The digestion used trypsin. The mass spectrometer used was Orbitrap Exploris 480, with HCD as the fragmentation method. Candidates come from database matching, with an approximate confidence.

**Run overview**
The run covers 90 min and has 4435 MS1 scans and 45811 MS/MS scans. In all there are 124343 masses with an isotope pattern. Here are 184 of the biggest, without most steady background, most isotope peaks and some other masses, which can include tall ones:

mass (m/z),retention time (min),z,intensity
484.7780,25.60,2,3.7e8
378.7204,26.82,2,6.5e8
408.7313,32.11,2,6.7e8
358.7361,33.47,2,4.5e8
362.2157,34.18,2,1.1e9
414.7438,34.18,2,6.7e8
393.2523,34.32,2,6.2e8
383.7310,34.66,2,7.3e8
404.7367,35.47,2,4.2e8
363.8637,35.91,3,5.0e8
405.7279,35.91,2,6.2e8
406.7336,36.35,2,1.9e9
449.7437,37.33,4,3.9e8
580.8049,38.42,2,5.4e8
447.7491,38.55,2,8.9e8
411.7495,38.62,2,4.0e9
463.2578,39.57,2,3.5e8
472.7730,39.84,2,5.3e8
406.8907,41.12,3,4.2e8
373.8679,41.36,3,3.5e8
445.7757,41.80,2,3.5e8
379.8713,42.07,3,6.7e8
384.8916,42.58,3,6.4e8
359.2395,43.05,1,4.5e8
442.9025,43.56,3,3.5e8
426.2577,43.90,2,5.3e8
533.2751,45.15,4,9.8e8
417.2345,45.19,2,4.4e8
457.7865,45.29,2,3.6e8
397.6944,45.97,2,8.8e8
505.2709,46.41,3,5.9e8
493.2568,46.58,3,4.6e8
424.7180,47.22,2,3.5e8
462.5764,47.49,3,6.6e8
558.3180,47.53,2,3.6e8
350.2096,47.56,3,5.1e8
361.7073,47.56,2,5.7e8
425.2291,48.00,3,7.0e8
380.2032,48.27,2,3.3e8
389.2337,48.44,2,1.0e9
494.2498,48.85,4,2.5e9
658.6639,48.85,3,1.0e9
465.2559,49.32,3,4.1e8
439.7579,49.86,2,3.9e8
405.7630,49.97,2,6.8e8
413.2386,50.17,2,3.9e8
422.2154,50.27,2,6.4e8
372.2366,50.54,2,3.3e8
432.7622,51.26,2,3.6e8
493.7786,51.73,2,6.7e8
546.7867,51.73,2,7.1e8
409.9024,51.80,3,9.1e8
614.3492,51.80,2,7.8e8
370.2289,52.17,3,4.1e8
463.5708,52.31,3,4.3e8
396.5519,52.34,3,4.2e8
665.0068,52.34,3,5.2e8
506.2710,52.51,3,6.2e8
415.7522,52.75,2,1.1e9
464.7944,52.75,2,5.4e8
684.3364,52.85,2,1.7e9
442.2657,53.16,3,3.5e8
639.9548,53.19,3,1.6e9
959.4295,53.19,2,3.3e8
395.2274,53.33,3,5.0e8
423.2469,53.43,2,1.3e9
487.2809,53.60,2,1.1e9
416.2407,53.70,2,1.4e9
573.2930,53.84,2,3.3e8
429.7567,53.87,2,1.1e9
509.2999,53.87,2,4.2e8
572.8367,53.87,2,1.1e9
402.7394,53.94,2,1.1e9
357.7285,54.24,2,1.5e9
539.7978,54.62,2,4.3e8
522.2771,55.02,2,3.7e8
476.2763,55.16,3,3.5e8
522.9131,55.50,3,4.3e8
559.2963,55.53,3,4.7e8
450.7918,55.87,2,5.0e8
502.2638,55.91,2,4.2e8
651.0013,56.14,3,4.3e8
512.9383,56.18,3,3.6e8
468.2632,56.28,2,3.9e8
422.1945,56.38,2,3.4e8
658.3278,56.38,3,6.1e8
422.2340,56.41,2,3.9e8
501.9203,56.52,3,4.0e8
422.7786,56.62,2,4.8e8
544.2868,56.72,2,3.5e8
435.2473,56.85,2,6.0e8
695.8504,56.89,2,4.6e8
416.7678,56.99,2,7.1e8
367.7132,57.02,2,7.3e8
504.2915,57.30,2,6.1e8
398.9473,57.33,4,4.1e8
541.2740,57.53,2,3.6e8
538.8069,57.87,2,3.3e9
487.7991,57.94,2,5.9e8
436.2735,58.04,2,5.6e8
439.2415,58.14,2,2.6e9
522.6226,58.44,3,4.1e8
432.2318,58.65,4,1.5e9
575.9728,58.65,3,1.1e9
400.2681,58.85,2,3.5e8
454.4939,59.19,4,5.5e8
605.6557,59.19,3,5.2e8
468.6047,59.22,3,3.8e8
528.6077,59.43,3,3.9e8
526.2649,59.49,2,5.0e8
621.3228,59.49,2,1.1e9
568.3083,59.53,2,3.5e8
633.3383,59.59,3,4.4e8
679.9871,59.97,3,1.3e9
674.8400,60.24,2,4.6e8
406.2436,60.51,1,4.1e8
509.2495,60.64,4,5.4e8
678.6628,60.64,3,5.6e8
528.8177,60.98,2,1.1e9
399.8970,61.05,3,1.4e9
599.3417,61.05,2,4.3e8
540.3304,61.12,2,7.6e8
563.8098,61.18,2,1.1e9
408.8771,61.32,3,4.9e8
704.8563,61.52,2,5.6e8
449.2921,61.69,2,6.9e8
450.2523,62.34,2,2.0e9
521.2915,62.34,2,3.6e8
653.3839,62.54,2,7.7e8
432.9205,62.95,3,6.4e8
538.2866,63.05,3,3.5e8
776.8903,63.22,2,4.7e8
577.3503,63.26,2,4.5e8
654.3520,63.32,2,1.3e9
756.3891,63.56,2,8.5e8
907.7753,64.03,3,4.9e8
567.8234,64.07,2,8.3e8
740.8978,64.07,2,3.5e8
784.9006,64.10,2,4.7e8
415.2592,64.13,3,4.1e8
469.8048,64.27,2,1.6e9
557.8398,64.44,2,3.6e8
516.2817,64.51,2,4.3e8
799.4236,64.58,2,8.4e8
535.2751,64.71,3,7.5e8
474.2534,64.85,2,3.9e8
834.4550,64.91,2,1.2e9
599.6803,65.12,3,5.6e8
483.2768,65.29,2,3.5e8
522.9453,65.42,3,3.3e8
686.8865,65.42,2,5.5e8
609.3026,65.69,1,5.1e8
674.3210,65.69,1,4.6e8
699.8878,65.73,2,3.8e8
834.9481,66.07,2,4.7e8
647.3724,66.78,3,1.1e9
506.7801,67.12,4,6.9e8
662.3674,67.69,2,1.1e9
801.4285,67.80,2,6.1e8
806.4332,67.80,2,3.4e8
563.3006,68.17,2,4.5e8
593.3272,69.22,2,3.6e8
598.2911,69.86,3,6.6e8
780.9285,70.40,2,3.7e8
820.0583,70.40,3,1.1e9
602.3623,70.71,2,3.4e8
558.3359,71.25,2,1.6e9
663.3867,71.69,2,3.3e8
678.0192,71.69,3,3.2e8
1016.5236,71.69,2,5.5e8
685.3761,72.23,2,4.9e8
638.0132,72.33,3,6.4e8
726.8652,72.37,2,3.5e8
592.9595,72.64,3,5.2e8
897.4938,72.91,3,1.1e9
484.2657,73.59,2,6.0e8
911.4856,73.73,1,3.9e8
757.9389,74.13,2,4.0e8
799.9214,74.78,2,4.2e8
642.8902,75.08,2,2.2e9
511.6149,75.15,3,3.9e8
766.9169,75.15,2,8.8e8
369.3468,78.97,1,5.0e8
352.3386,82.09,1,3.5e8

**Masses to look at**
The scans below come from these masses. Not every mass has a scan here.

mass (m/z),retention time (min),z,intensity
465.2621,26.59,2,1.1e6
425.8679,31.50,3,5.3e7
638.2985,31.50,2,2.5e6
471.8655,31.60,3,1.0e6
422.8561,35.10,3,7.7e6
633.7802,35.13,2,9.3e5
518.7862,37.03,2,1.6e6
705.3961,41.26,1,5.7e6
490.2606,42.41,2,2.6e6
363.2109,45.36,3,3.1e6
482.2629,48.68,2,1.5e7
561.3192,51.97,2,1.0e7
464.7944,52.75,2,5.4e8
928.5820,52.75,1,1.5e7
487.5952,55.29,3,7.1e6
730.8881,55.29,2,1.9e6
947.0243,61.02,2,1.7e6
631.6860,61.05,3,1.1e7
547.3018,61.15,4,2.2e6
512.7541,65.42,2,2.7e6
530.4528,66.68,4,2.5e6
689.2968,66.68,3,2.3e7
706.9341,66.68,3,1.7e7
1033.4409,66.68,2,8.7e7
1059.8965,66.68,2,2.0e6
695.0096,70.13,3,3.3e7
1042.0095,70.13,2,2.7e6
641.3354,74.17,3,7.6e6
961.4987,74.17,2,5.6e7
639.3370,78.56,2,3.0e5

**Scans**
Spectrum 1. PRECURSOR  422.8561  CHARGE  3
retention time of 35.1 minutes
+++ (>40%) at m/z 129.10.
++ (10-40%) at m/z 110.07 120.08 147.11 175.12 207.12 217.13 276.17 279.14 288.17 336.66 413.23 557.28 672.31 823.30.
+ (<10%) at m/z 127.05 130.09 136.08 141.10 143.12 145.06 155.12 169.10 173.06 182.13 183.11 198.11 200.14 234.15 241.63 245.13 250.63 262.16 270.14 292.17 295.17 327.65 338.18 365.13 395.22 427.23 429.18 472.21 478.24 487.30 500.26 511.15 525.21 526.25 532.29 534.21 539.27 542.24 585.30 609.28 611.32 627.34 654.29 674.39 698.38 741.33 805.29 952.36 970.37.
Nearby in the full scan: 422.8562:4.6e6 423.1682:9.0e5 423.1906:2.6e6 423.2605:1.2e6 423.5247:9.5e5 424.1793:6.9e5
Interpreted peaks:
  175.12 y1
  276.17 y2
  413.23 y3
  207.12 y3++
  500.26 y4
  250.63 y4++
  557.28 y5
  279.14 y5++
  672.31 y6
  336.66 y6++
  823.30 y7
  970.37 y8
  534.21 y9++
  200.14 b2
  395.22 y3-H2O
  198.11 y3-H2O++
  241.63 y4-H2O++
  539.27 y5-H2O
  270.14 y5-H2O++
  654.29 y6-H2O
  327.65 y6-H2O++
  805.29 y7-H2O
  952.36 y8-H2O
  525.21 y9-H2O++
  182.13 b2-H2O
  183.11 b2-NH3
  427.23 b4-NH3
  127.05 internal GS-H2O
  141.10 internal AP-CO
  145.06 internal GS
  169.10 internal AP
  173.06 internal DG
  217.13 internal PF-CO
  245.13 internal PF
  511.15 internal PFC(+47.98)D
  110.07 H immonium
  120.08 F immonium
Candidates, best first:
1. KAPFC(+47.98)DGSHTR: 90%

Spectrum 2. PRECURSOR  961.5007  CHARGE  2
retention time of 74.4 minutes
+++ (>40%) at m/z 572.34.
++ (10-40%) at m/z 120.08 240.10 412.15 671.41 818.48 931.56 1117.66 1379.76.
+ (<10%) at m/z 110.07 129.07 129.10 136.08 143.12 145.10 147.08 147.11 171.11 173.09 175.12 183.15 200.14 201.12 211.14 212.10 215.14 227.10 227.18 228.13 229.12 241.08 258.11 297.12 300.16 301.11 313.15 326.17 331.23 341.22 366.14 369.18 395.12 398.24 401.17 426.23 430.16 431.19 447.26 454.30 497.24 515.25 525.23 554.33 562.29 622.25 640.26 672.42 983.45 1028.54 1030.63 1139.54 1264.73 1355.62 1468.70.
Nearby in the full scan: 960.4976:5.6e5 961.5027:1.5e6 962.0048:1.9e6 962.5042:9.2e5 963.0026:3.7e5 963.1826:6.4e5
Interpreted peaks:
  147.11 y1
  331.23 y3
  572.34 y6
  671.41 y7
  818.48 y8
  931.56 y9
  1030.63 y10
  1117.66 y11
  1264.73 y12
  1379.76 y13
  258.11 b2
  430.16 b4
  129.10 y1-H2O
  554.33 y6-H2O
  240.10 b2-H2O
  241.08 b2-NH3
  297.12 b3-H2O
  412.15 b4-H2O
  525.23 b5-H2O
  640.26 b6-H2O
  201.12 internal DI-CO
  229.12 internal DI
  301.11 internal QGD
  313.15 internal PGSA
  401.17 internal GDID
  426.23 internal PGSAL
  447.26 internal FSVI
  120.08 F immonium
Candidates, best first:
1. EQGDIDFSVIFVPGSALK: 99%
Looks chimeric with: NILIITDGVFSMDGDIAK [z=2] - b2 228.13, b3 341.22, b4 454.30, y9 983.45, y11 1139.54, y13 1355.62, y14 1468.70

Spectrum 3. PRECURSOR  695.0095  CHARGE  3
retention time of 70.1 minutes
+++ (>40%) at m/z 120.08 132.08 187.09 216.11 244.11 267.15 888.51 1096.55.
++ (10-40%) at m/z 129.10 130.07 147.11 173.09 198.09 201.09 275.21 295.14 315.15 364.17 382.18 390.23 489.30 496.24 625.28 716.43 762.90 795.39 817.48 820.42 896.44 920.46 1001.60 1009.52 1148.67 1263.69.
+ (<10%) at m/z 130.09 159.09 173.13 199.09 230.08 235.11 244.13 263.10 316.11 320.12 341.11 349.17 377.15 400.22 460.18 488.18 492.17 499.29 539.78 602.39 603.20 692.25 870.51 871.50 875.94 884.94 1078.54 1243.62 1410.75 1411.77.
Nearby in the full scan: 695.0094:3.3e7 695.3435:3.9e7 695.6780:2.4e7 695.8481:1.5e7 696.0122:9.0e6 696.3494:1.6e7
Interpreted peaks:
  147.11 y1
  275.21 y2
  390.23 y3
  489.30 y4
  602.39 y5
  716.43 y6
  817.48 y7
  888.51 y8
  1001.60 y9
  1148.67 y10
  1263.69 y11
  1410.75 y12
  762.90 y14++
  820.42 y15++
  884.94 y16++
  920.46 y17++
  244.11 b2
  315.15 b3
  129.10 y1-H2O
  130.09 y1-NH3
  870.51 y8-H2O
  875.94 y16-H2O++
  216.11 a2
  173.09 internal AT
  201.09 internal AE
  230.08 internal DGG
  235.11 internal FD-CO
  244.13 internal DK
  263.10 internal FD
  316.11 internal AED
  320.12 internal GFD
  377.15 internal DGGF
  400.22 internal LATN
  120.08 F immonium
  159.09 W immonium
  1411.77 y12 isotope
Candidates, best first:
1. GWAEDGGFDFLATNIVDKK: 99%
Looks chimeric with: FFSLTGIEFSDK [z=2] - b2 295.14, y3 349.17, b3 382.18, y4 496.24, y5 625.28, y7 795.39, y8 896.44, y9 1009.52, y10 1096.55, y11 1243.62

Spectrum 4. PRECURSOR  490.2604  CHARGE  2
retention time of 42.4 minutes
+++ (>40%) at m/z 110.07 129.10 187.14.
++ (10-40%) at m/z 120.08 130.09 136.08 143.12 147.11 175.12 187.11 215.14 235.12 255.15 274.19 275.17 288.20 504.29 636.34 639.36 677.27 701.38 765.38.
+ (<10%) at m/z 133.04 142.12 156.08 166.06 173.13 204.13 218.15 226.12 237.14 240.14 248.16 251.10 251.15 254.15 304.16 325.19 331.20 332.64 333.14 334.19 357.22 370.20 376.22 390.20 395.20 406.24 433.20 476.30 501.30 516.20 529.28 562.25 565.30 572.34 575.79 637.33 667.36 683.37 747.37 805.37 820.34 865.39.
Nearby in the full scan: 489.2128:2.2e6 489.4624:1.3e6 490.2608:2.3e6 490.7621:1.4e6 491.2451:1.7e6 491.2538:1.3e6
Interpreted peaks:
  147.11 y1
  248.16 y2
  395.20 y3
  565.30 y5
  636.34 y6
  765.38 y7
  215.14 b2
  129.10 y1-H2O
  130.09 y1-NH3
  331.20 y3-CH4SO
  501.30 y5-CH4SO
  572.34 y6-CH4SO
  701.38 y7-CH4SO
  747.37 y7-H2O
  187.14 a2
Candidates, best first:
1. TIEAGIM(+15.99)TK: 99%
Looks chimeric with: RLSFYKDEEER [z=3] - y1 175.12, y2 304.16, b3 357.22, y3 433.20, b4 504.29, y4 562.25, b5 667.36, y5 677.27, y6 805.37

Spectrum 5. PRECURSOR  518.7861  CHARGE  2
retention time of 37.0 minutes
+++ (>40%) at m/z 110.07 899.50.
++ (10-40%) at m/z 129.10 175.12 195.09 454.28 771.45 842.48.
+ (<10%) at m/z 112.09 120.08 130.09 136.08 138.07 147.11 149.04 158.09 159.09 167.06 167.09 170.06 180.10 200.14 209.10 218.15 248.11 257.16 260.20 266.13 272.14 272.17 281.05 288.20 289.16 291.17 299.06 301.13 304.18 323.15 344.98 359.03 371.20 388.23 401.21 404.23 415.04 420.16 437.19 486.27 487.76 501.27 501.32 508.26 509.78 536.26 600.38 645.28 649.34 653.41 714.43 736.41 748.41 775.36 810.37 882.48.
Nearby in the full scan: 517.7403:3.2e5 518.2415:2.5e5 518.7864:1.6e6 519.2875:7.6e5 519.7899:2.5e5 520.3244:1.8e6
Interpreted peaks:
  175.12 y1
  289.16 y2
  388.23 y3
  501.32 y4
  600.38 y5
  714.43 y6
  771.45 y7
  842.48 y8
  899.50 y9
  195.09 b2
  266.13 b3
  323.15 b4
  437.19 b5
  536.26 b6
  649.34 b7
  748.41 b8
  158.09 y1-NH3
  272.14 y2-NH3
  371.20 y3-NH3
  882.48 y9-NH3
  248.11 b3-H2O
  420.16 b5-NH3
  167.09 a2
  508.26 a6
  509.78 p-H2O++
  110.07 H immonium
  112.09 R-NH3 immonium
Candidates, best first:
1. HGAGNVLVNR: 99%

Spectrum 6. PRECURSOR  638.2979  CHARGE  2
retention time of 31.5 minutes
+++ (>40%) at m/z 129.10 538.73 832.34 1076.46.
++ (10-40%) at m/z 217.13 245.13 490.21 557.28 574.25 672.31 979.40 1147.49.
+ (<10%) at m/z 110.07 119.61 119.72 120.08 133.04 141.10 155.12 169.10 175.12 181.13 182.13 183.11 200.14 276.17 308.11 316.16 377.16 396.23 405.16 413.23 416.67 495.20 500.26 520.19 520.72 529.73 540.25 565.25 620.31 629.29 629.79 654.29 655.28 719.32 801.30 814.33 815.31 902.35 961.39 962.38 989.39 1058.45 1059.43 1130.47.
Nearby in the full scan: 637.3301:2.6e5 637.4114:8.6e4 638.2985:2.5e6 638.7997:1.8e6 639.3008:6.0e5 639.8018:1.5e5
Against scan 1, the neutral mass is about 9.03 Da heavier. Recurring here: scan 1's b2, y1, y2, y3, y4, y5 and y6. Shifted by that mass, divided by the ion's charge: scan 1's y7 to 832.34, y8 to 979.40, y9++ to 538.73.
Interpreted peaks:
  175.12 y1
  276.17 y2
  413.23 y3
  500.26 y4
  557.28 y5
  672.31 y6
  832.34 y7
  416.67 y7++
  979.40 y8
  490.21 y8++
  1076.46 y9
  538.73 y9++
  1147.49 y10
  574.25 y10++
  200.14 b2
  719.32 b6
  540.25 y5-NH3
  654.29 y6-H2O
  655.28 y6-NH3
  814.33 y7-H2O
  815.31 y7-NH3
  961.39 y8-H2O
  962.38 y8-NH3
  1058.45 y9-H2O
  1059.43 y9-NH3
  529.73 y9-H2O++
  1130.47 y10-NH3
  565.25 y10-H2O++
  182.13 b2-H2O
  183.11 b2-NH3
  629.29 p-H2O++
  629.79 p-NH3++
  141.10 internal AP-CO
  169.10 internal AP
  217.13 internal PF-CO
  245.13 internal PF
  308.11 internal FC(+57.02)
  316.16 internal APF
  405.16 internal PFC(+57.02)
  520.19 internal PFC(+57.02)D
  110.07 H immonium
  120.08 F immonium
  133.04 C(cam) immonium
Candidates, best first:
1. KAPFC(+57.02)DGSHTR: 99%

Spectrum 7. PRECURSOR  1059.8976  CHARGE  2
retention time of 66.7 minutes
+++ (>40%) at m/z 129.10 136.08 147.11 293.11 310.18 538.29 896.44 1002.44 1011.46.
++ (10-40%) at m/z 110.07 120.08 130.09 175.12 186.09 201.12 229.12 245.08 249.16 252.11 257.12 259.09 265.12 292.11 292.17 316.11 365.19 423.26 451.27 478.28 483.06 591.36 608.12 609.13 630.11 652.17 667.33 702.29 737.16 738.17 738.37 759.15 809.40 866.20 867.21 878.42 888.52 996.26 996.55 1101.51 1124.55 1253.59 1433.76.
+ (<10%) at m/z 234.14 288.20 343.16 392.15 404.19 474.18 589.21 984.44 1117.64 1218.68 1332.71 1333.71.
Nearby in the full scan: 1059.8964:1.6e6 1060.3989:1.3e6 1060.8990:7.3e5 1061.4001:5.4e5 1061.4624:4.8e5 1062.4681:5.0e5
Interpreted peaks:
  147.11 y1
  310.18 y2
  423.26 y3
  538.29 y4
  667.33 y5
  738.37 y6
  809.40 y7
  896.44 y8
  1011.46 y9
  1124.55 y10
  1253.59 y11
  293.11 b2
  608.12 b4
  737.16 b5
  866.20 b6
  129.10 y1-H2O
  130.09 y1-NH3
  292.17 y2-H2O
  878.42 y8-H2O
  265.12 a2
  201.12 internal LD-CO
  229.12 internal LD
  245.08 internal ED
  259.09 internal EE
  316.11 internal AED
  120.08 F immonium
  136.08 Y immonium
  867.21 b6 isotope
Candidates, best first:
1. YEFDEEELDSAAEDLYK, carrying an iron(III) ion in place of three protons (+52.911 Da) at an undetermined site: 90%

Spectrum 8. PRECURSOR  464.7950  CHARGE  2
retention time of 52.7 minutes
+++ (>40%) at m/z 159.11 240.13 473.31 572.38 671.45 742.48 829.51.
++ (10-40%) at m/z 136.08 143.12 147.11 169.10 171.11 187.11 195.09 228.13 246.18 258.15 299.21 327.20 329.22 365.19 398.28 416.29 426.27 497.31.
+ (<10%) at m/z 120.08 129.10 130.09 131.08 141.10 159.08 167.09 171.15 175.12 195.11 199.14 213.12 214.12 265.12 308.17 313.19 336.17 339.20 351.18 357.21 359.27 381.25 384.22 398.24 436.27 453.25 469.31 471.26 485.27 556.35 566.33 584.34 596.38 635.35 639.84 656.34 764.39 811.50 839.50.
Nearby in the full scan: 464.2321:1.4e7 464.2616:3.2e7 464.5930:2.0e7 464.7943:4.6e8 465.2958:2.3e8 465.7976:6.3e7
Interpreted peaks:
  147.11 y1
  246.18 y2
  359.27 y3
  416.29 y4
  473.31 y5
  572.38 y6
  671.45 y7
  742.48 y8
  829.51 y9
  187.11 b2
  258.15 b3
  357.21 b4
  129.10 y1-H2O
  130.09 y1-NH3
  398.28 y4-H2O
  811.50 y9-H2O
  169.10 b2-H2O
  240.13 b3-H2O
  339.20 b4-H2O
  159.11 a2
  329.22 a4
  131.08 internal SA-CO
  143.12 internal AV-CO
  159.08 internal SA
  171.11 internal AV
  171.15 internal VV-CO
  199.14 internal VV
  214.12 internal VGG
  228.13 internal GGL
  313.19 internal VVGG
  327.20 internal AVVG
Candidates, best first:
1. VSAVVGGLVK: 99%

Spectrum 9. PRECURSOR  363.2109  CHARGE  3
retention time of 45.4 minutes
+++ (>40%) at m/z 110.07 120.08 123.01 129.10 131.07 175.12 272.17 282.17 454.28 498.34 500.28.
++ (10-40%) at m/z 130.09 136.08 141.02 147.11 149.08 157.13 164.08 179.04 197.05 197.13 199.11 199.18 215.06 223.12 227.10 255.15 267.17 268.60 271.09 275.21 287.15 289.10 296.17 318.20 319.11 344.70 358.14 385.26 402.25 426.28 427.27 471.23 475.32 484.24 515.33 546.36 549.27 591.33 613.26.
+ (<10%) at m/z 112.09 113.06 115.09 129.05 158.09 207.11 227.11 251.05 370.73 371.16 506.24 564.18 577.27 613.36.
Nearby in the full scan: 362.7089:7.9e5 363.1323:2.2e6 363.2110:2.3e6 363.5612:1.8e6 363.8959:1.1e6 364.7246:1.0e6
Interpreted peaks:
  147.11 y1
  275.21 y2
  475.32 y4
  546.36 y5
  227.10 b2
  358.14 b3
  471.23 b4
  129.10 y1-H2O
  130.09 y1-NH3
  199.11 a2
Candidates, best first:
1. PEMLAASIKK: 90%

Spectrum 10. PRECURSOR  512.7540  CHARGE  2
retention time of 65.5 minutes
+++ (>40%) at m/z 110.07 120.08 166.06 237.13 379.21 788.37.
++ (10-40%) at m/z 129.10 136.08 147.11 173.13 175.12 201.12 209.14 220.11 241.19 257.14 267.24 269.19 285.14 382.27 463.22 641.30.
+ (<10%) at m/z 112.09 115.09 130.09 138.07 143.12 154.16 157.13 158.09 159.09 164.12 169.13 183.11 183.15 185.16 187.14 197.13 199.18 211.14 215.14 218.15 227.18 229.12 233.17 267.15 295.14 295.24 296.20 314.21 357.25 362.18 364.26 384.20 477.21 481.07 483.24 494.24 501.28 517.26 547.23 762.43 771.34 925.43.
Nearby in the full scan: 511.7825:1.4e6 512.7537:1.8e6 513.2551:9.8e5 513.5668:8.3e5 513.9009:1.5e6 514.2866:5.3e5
Interpreted peaks:
  175.12 y1
  379.21 y3
  494.24 y4
  641.30 y5
  788.37 y6
  925.43 y7
  463.22 y7++
  237.13 b2
  384.20 b3
  158.09 y1-NH3
  362.18 y3-NH3
  477.21 y4-NH3
  771.34 y6-NH3
  209.14 a2
  257.14 internal HF-CO
  267.15 internal FF-CO
  285.14 internal HF
  295.14 internal FF
  547.23 internal HFFD
  110.07 H immonium
  112.09 R-NH3 immonium
  120.08 F immonium
Candidates, best first:
1. VHFFDGFR: 99%

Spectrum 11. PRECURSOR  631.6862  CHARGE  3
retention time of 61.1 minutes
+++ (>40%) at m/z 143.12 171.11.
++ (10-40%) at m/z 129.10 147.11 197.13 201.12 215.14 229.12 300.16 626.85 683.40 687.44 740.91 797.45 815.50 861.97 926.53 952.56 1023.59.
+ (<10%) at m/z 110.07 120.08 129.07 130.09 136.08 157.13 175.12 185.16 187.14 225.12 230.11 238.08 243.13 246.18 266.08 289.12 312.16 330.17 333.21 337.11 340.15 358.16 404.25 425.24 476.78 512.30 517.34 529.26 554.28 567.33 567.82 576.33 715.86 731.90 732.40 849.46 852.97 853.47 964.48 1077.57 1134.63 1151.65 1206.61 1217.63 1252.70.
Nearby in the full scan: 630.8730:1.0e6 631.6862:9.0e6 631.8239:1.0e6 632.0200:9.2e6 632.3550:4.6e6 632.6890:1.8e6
Interpreted peaks:
  147.11 y1
  246.18 y2
  333.21 y3
  404.25 y4
  517.34 y5
  687.44 y7
  815.50 y8
  952.56 y9
  476.78 y9++
  1023.59 y10
  512.30 y10++
  1151.65 y11
  576.33 y11++
  1252.70 y12
  626.85 y12++
  683.40 y13++
  740.91 y14++
  797.45 y15++
  861.97 y16++
  171.11 b2
  300.16 b3
  1206.61 b11
  129.10 y1-H2O
  130.09 y1-NH3
  1134.63 y11-NH3
  567.33 y11-H2O++
  567.82 y11-NH3++
  731.90 y14-H2O++
  732.40 y14-NH3++
  852.97 y16-H2O++
  143.12 a2
  187.14 internal LT-CO
  197.13 internal LT-H2O
  201.12 internal VE-CO
  215.14 internal LT
  225.12 internal EI-H2O
  229.12 internal VE
  230.11 internal TQ
  243.13 internal EI
  312.16 internal DLT-H2O
  330.17 internal DLT
  340.15 internal EID-H2O
  358.16 internal EID
  110.07 H immonium
  853.47 y16-H2O++ isotope
Candidates, best first:
1. AVEIDLTQAHQGILASVK: 99%

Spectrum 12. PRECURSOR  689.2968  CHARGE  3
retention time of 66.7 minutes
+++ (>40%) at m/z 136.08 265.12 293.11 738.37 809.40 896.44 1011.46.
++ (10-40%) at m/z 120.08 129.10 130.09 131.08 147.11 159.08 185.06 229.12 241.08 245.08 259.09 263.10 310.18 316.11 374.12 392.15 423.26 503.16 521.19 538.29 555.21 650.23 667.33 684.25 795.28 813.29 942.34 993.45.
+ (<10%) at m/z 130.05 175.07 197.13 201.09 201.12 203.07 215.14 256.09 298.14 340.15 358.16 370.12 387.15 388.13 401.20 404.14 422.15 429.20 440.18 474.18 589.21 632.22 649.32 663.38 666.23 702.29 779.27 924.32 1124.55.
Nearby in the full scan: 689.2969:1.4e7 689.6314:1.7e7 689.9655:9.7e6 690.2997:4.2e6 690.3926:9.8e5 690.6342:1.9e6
Compared with scan 7, the neutral mass is about 52.91 Da lighter. Recurring here: scan 7's y3, y4, y5, y6, y7, y8, y9 and y10. Shifted by that mass: that scan's b4 to 555.21, b5 to 684.25, b6 to 813.29.
Interpreted peaks:
  147.11 y1
  310.18 y2
  423.26 y3
  538.29 y4
  667.33 y5
  738.37 y6
  809.40 y7
  896.44 y8
  1011.46 y9
  1124.55 y10
  293.11 b2
  440.18 b3
  555.21 b4
  684.25 b5
  813.29 b6
  942.34 b7
  129.10 y1-H2O
  130.09 y1-NH3
  649.32 y5-H2O
  993.45 y9-H2O
  795.28 b6-H2O
  924.32 b7-H2O
  265.12 a2
  131.08 internal SA-CO
  159.08 internal SA
  175.07 internal DS-CO
  185.06 internal DS-H2O
  201.09 internal AE
  201.12 internal LD-CO
  203.07 internal DS
  229.12 internal LD
  241.08 internal EE-H2O
  245.08 internal DE
  259.09 internal EE
  263.10 internal FD
  316.11 internal AED
  340.15 internal ELD-H2O
  358.16 internal ELD
  370.12 internal EEE-H2O
  374.12 internal DEE
  387.15 internal AAED
  388.13 internal EEE
  392.15 internal EFD
  429.20 internal AEDL
  503.16 internal DEEE
  521.19 internal EFDE
  120.08 F immonium
  136.08 Y immonium
Candidates, best first:
1. YEFDEEELDSAAEDLYK: 99%

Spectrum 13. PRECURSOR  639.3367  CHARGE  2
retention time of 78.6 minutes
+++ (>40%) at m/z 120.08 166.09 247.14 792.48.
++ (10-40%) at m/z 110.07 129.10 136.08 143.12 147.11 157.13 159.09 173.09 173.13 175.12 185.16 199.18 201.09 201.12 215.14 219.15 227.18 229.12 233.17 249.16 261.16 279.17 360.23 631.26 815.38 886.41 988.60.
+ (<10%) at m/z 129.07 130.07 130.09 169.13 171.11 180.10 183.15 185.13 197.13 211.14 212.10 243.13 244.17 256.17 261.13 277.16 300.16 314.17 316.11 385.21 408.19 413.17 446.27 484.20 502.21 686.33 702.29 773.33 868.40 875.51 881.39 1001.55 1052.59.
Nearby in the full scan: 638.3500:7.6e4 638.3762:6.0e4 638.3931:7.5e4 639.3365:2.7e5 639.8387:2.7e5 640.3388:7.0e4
Interpreted peaks:
  166.09 y1
  279.17 y2
  201.09 b2
  316.11 b3
  502.21 b5
  631.26 b6
  815.38 b8
  886.41 b9
  261.16 y2-H2O
  484.20 b5-H2O
  868.40 b9-H2O
  173.09 a2
  256.17 internal IAA
  314.17 internal EIA
  385.21 internal EIAA
  120.08 F immonium
Candidates, best first:
1. AEDSVEIAAILF: 99%

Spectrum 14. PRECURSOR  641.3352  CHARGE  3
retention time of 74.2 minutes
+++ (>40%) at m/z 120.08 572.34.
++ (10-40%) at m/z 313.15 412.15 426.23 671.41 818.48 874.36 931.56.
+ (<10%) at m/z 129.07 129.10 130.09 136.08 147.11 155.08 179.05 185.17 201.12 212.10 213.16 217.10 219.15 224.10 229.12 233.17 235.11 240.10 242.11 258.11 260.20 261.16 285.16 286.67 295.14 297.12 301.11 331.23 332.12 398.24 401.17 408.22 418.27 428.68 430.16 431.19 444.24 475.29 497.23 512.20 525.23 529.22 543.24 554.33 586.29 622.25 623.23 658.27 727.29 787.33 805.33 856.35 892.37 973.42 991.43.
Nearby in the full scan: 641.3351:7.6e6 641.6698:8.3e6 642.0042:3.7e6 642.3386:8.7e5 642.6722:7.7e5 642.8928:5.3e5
The same neutral mass as scan 2, at another charge and at about the same time. Recurring here: that scan's b2, b4, y1, y3, y6, y7, y8 and y9.
Interpreted peaks:
  147.11 y1
  260.20 y2
  331.23 y3
  418.27 y4
  475.29 y5
  572.34 y6
  286.67 y6++
  671.41 y7
  818.48 y8
  931.56 y9
  258.11 b2
  430.16 b4
  543.24 b5
  658.27 b6
  805.33 b7
  892.37 b8
  991.43 b9
  129.10 y1-H2O
  130.09 y1-NH3
  201.12 y4-NH3++
  554.33 y6-H2O
  240.10 b2-H2O
  297.12 b3-H2O
  412.15 b4-H2O
  525.23 b5-H2O
  787.33 b7-H2O
  874.36 b8-H2O
  973.42 b9-H2O
  155.08 internal PG
  185.17 internal VI-CO
  213.16 internal VI
  217.10 internal FS-H2O
  224.10 internal PGS-H2O
  229.12 internal DI
  233.17 internal IF-CO
  235.11 internal FS
  242.11 internal PGS
  261.16 internal IF
  301.11 internal QGD
  313.15 internal PGSA
  401.17 internal GDID
  426.23 internal PGSAL
  120.08 F immonium
Candidates, best first:
1. EQGDIDFSVIFVPGSALK: 99%

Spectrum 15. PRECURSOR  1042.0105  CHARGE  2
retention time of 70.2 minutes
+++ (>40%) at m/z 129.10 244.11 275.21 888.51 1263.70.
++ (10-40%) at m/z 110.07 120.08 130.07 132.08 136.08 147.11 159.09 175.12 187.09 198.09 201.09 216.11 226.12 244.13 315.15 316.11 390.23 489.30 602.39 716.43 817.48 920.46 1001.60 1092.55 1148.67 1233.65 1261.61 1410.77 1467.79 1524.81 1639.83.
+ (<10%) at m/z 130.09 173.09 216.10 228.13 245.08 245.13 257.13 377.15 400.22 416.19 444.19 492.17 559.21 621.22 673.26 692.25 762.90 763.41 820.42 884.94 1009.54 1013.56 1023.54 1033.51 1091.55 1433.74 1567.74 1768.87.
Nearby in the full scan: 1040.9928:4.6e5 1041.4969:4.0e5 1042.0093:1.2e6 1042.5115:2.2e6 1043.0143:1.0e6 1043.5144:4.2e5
The same neutral mass as scan 3, in a different charge state and at about the same time. Recurring here: that scan's y9, y10, y11, y12, y14++, y15++, y16++ and y17++.
Interpreted peaks:
  147.11 y1
  275.21 y2
  390.23 y3
  489.30 y4
  602.39 y5
  716.43 y6
  817.48 y7
  888.51 y8
  1001.60 y9
  1148.67 y10
  1263.70 y11
  1410.77 y12
  1467.79 y13
  1524.81 y14
  762.90 y14++
  1639.83 y15
  820.42 y15++
  1768.87 y16
  884.94 y16++
  920.46 y17++
  244.11 b2
  315.15 b3
  444.19 b4
  559.21 b5
  673.26 b7
  129.10 y1-H2O
  130.09 y1-NH3
  216.11 a2
  416.19 a4
  1033.51 p-NH3++
  173.09 internal AT
  198.09 internal TN-H2O
  201.09 internal AE
  216.10 internal TN
  228.13 internal NI
  244.13 internal DK
  245.08 internal ED
  316.11 internal AED
  377.15 internal DGGF
  400.22 internal LATN
  120.08 F immonium
  159.09 W immonium
  763.41 y14++ isotope
Candidates, best first:
1. GWAEDGGFDFLATNIVDKK: 99%

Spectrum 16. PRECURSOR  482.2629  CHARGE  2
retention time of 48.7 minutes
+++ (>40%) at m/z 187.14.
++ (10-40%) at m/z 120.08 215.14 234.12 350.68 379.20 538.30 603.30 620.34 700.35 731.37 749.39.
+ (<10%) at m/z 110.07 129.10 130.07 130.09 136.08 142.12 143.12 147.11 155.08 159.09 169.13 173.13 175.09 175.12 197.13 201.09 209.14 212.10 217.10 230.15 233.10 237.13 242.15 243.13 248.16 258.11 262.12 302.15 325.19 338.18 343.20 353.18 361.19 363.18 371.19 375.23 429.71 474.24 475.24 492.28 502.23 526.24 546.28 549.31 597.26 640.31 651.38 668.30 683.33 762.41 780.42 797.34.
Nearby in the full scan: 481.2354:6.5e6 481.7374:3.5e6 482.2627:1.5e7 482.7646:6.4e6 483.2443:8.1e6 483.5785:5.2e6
Compared with scan 4, this peptide measures about 16.00 Da lighter. Shared peaks include that scan's b2, y1 and y2. Moved by the same mass: scan 4's y3 to 379.20, y5 to 549.31, y6 to 620.34, y7 to 749.39.
Interpreted peaks:
  147.11 y1
  248.16 y2
  379.20 y3
  492.28 y4
  549.31 y5
  620.34 y6
  749.39 y7
  215.14 b2
  129.10 y1-H2O
  130.09 y1-NH3
  230.15 y2-H2O
  361.19 y3-H2O
  731.37 y7-H2O
  197.13 b2-H2O
  187.14 a2
  201.09 internal EA
  233.10 internal MT
  242.15 internal AGI
  243.13 internal IE
  258.11 internal EAG
  302.15 internal GIM
  371.19 internal IEAG
Candidates, best first:
1. TIEAGIMTK: 99%
Looks chimeric with: HVSESGAELYSIR [z=3] - y1 175.12, b2 237.13, y3 375.23, y4 538.30, b6 597.26, y5 651.38, b7 668.30, y6 780.42, b8 797.34

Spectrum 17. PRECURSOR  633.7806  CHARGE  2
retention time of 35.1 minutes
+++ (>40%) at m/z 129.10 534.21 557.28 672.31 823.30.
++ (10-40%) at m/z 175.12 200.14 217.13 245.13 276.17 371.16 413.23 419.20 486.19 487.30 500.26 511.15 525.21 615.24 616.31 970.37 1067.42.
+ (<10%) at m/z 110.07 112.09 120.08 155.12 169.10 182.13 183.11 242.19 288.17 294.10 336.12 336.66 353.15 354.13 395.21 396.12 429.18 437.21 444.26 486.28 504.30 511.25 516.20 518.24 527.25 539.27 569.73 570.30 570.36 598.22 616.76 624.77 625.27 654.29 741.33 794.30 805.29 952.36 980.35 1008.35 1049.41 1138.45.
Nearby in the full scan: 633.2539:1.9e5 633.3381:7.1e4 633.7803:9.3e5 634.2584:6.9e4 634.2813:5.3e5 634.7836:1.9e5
Same neutral mass as scan 1, at another charge and at about the same time. Recurring here: that scan's y3, y4, y5, y6, y6++, y7, y8 and y9++.
Interpreted peaks:
  175.12 y1
  276.17 y2
  413.23 y3
  500.26 y4
  557.28 y5
  672.31 y6
  336.66 y6++
  823.30 y7
  970.37 y8
  1067.42 y9
  534.21 y9++
  1138.45 y10
  569.73 y10++
  200.14 b2
  444.26 b4
  395.21 y3-H2O
  539.27 y5-H2O
  654.29 y6-H2O
  805.29 y7-H2O
  952.36 y8-H2O
  1049.41 y9-H2O
  525.21 y9-H2O++
  182.13 b2-H2O
  183.11 b2-NH3
  624.77 p-H2O++
  625.27 p-NH3++
  169.10 internal AP
  217.13 internal PF-CO
  245.13 internal PF
  396.12 internal PFC(+47.98)
  511.15 internal PFC(+47.98)D
  110.07 H immonium
  112.09 R-NH3 immonium
  120.08 F immonium
Candidates, best first:
1. KAPFC(+47.98)DGSHTR: 90%

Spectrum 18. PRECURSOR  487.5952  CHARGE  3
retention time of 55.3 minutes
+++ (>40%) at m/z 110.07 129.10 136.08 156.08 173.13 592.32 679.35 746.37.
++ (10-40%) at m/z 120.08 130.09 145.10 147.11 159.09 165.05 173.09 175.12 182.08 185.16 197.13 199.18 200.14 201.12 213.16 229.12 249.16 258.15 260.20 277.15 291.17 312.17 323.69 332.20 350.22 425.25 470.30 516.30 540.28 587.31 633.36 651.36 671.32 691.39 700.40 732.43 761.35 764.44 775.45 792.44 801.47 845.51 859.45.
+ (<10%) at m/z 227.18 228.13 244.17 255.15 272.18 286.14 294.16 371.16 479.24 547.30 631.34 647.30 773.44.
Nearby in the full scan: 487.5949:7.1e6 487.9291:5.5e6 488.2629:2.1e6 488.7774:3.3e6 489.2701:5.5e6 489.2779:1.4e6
Interpreted peaks:
  156.08 y1
  255.15 y2
  312.17 y3
  425.25 y4
  540.28 y5
  671.32 y6
  213.16 b2
  350.22 b3
  592.32 b5
  691.39 b6
  185.16 a2
  286.14 internal DIG
  479.24 internal HQNV
  110.07 H immonium
Candidates, best first:
1. VLHQNVVMDIGVH: 99%

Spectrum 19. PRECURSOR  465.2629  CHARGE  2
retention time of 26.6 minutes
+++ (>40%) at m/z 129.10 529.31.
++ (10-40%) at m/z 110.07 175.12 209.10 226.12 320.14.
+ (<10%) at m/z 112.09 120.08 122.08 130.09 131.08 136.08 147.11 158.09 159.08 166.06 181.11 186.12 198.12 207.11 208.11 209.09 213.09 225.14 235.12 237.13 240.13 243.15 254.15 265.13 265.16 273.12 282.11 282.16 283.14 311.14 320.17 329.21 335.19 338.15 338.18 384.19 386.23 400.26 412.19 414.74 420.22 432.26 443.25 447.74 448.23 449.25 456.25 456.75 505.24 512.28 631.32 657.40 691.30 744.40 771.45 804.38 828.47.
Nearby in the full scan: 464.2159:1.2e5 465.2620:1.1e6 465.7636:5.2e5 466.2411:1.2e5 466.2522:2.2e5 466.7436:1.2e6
Interpreted peaks:
  175.12 y1
  432.26 y4
  529.31 y5
  265.16 y5++
  657.40 y6
  329.21 y6++
  771.45 y7
  386.23 y7++
  828.47 y8
  414.74 y8++
  159.08 b2
  273.12 b3
  158.09 y1-NH3
  512.28 y5-NH3
  384.19 b4-NH3
  131.08 a2
  456.25 p-H2O++
  456.75 p-NH3++
  243.15 internal NK
  254.15 internal PGV
  112.09 R-NH3 immonium
Candidates, best first:
1. TGNKPGVTR: 99%

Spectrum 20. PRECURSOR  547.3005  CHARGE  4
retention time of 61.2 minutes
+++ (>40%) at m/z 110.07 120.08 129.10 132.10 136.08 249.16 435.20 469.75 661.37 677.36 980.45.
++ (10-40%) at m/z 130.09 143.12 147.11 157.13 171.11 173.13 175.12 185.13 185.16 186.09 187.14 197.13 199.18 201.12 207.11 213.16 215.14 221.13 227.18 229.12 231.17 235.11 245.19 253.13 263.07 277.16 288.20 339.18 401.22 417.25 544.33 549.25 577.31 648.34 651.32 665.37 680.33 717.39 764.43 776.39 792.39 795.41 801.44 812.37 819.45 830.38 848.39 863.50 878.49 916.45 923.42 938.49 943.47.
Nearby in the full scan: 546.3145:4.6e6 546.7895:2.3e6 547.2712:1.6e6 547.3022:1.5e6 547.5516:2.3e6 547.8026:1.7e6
Interpreted peaks:
  147.11 y1
  938.49 y8
  469.75 y8++
  235.11 b2
  717.39 b7
  129.10 y1-H2O
  130.09 y1-NH3
  207.11 a2
  110.07 H immonium
  136.08 Y immonium
Candidates, best first:
1. AYKGPSIIIAYAPC(+57.02)INHGLK: 60%

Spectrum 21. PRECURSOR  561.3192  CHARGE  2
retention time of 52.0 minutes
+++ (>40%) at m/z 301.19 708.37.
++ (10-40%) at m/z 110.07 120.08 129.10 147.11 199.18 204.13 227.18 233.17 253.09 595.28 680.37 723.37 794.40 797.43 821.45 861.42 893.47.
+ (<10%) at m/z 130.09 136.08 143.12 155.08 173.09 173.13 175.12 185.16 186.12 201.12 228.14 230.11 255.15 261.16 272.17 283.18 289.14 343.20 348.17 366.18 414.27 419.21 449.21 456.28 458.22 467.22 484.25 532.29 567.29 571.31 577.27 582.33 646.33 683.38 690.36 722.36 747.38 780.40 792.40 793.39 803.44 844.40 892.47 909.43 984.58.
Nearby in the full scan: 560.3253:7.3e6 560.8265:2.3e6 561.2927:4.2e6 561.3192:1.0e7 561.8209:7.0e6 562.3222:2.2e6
Interpreted peaks:
  147.11 y1
  204.13 y2
  301.19 y3
  414.27 y4
  984.58 y9
  253.09 b2
  366.18 b3
  467.22 b4
  595.28 b5
  708.37 b6
  821.45 b7
  129.10 y1-H2O
  130.09 y1-NH3
  186.12 y2-H2O
  283.18 y3-H2O
  348.17 b3-H2O
  449.21 b4-H2O
  577.27 b5-H2O
  289.14 b5-H2O++
  690.36 b6-H2O
  803.44 b7-H2O
  567.29 a5
  680.37 a6
  155.08 internal PG
  199.18 internal II-CO
  227.18 internal II
  230.11 internal TQ
  343.20 internal LTQ
  456.28 internal LTQI
  458.22 internal DLTQ
  110.07 H immonium
Candidates, best first:
1. HDLTQIIPGK: 99%

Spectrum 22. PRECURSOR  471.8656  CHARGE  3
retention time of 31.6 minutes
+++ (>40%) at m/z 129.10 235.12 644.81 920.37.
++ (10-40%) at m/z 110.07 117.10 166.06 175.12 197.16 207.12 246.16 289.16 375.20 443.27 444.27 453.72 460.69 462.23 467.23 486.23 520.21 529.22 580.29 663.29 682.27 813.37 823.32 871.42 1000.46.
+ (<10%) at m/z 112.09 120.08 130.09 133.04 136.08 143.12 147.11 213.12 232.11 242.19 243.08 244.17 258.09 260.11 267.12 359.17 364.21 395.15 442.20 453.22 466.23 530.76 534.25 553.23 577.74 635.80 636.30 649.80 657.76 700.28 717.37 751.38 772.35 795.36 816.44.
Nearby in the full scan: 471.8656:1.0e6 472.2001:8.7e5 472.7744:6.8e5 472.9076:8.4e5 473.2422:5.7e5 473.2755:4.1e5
Interpreted peaks:
  175.12 y1
  534.25 y4
  663.29 y5
  823.32 y6
  920.37 y7
  460.69 y7++
  529.22 y8++
  577.74 y9++
  657.76 y10++
  260.11 b2
  520.21 y8-H2O++
  395.15 internal C(+57.02)PH
  110.07 H immonium
  112.09 R-NH3 immonium
  133.04 C(cam) immonium
Candidates, best first:
1. VC(+57.02)PHPC(+57.02)EAQC(+57.02)R: 99%

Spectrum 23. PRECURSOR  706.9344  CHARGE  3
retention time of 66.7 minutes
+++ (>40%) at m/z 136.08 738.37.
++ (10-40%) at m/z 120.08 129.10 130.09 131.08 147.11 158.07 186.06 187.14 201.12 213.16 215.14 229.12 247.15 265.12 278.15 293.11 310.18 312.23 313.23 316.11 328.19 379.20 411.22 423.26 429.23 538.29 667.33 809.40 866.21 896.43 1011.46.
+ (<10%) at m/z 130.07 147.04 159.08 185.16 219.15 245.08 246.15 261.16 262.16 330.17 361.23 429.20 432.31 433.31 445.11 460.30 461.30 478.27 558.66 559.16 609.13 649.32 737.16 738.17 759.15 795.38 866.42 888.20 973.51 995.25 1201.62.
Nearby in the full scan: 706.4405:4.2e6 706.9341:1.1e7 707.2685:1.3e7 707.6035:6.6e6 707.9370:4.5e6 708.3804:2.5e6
Same neutral mass as scan 7, at another charge and at about the same time. Shared peaks include that scan's y2, y3, y4, y5, y6, y7, y8 and y9.
Interpreted peaks:
  147.11 y1
  310.18 y2
  423.26 y3
  538.29 y4
  667.33 y5
  738.37 y6
  809.40 y7
  896.43 y8
  1011.46 y9
  293.11 b2
  737.16 b5
  866.21 b6
  995.25 b7
  129.10 y1-H2O
  130.09 y1-NH3
  649.32 y5-H2O
  265.12 a2
  131.08 internal SA-CO
  159.08 internal SA
  201.12 internal LD-CO
  229.12 internal LD
  245.08 internal ED
  316.11 internal AED
  429.20 internal AEDL
  120.08 F immonium
  136.08 Y immonium
Candidates, best first:
1. YEFDEEELDSAAEDLYK and an iron(III) ion in place of three protons (+52.911 Da), position not fixed by the fragments: 90%

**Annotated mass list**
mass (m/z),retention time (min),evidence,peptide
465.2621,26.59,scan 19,TGNKPGVTR
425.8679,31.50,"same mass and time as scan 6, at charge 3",KAPFC(+57.02)DGSHTR
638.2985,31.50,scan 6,KAPFC(+57.02)DGSHTR
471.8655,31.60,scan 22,VC(+57.02)PHPC(+57.02)EAQC(+57.02)R
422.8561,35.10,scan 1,KAPFC(+47.98)DGSHTR
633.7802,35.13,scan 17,KAPFC(+47.98)DGSHTR
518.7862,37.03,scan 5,HGAGNVLVNR
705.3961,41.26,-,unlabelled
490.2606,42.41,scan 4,TIEAGIM(+15.99)TK
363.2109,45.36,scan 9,PEMLAASIKK
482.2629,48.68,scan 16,TIEAGIMTK
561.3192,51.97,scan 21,HDLTQIIPGK
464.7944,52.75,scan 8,VSAVVGGLVK
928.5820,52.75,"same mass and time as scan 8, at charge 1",VSAVVGGLVK
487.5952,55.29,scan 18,VLHQNVVMDIGVH
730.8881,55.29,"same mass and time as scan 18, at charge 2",VLHQNVVMDIGVH
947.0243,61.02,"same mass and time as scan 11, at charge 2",AVEIDLTQAHQGILASVK
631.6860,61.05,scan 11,AVEIDLTQAHQGILASVK
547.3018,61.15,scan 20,AYKGPSIIIAYAPC(+57.02)INHGLK (uncertain)
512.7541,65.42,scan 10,VHFFDGFR
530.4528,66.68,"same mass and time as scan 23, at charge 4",YEFDEEELDSAAEDLYK with an iron(III) ion in place of three protons (+52.911 Da) (unlocalised)
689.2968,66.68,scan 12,YEFDEEELDSAAEDLYK
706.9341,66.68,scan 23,YEFDEEELDSAAEDLYK + an iron(III) ion in place of three protons (+52.911 Da) (site open)
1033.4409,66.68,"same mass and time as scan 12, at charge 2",YEFDEEELDSAAEDLYK
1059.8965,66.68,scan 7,YEFDEEELDSAAEDLYK + an iron(III) ion in place of three protons (+52.911 Da) (site open)
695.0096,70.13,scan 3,GWAEDGGFDFLATNIVDKK
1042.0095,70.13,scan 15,GWAEDGGFDFLATNIVDKK
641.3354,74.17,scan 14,EQGDIDFSVIFVPGSALK
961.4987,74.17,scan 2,EQGDIDFSVIFVPGSALK
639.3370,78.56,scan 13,AEDSVEIAAILF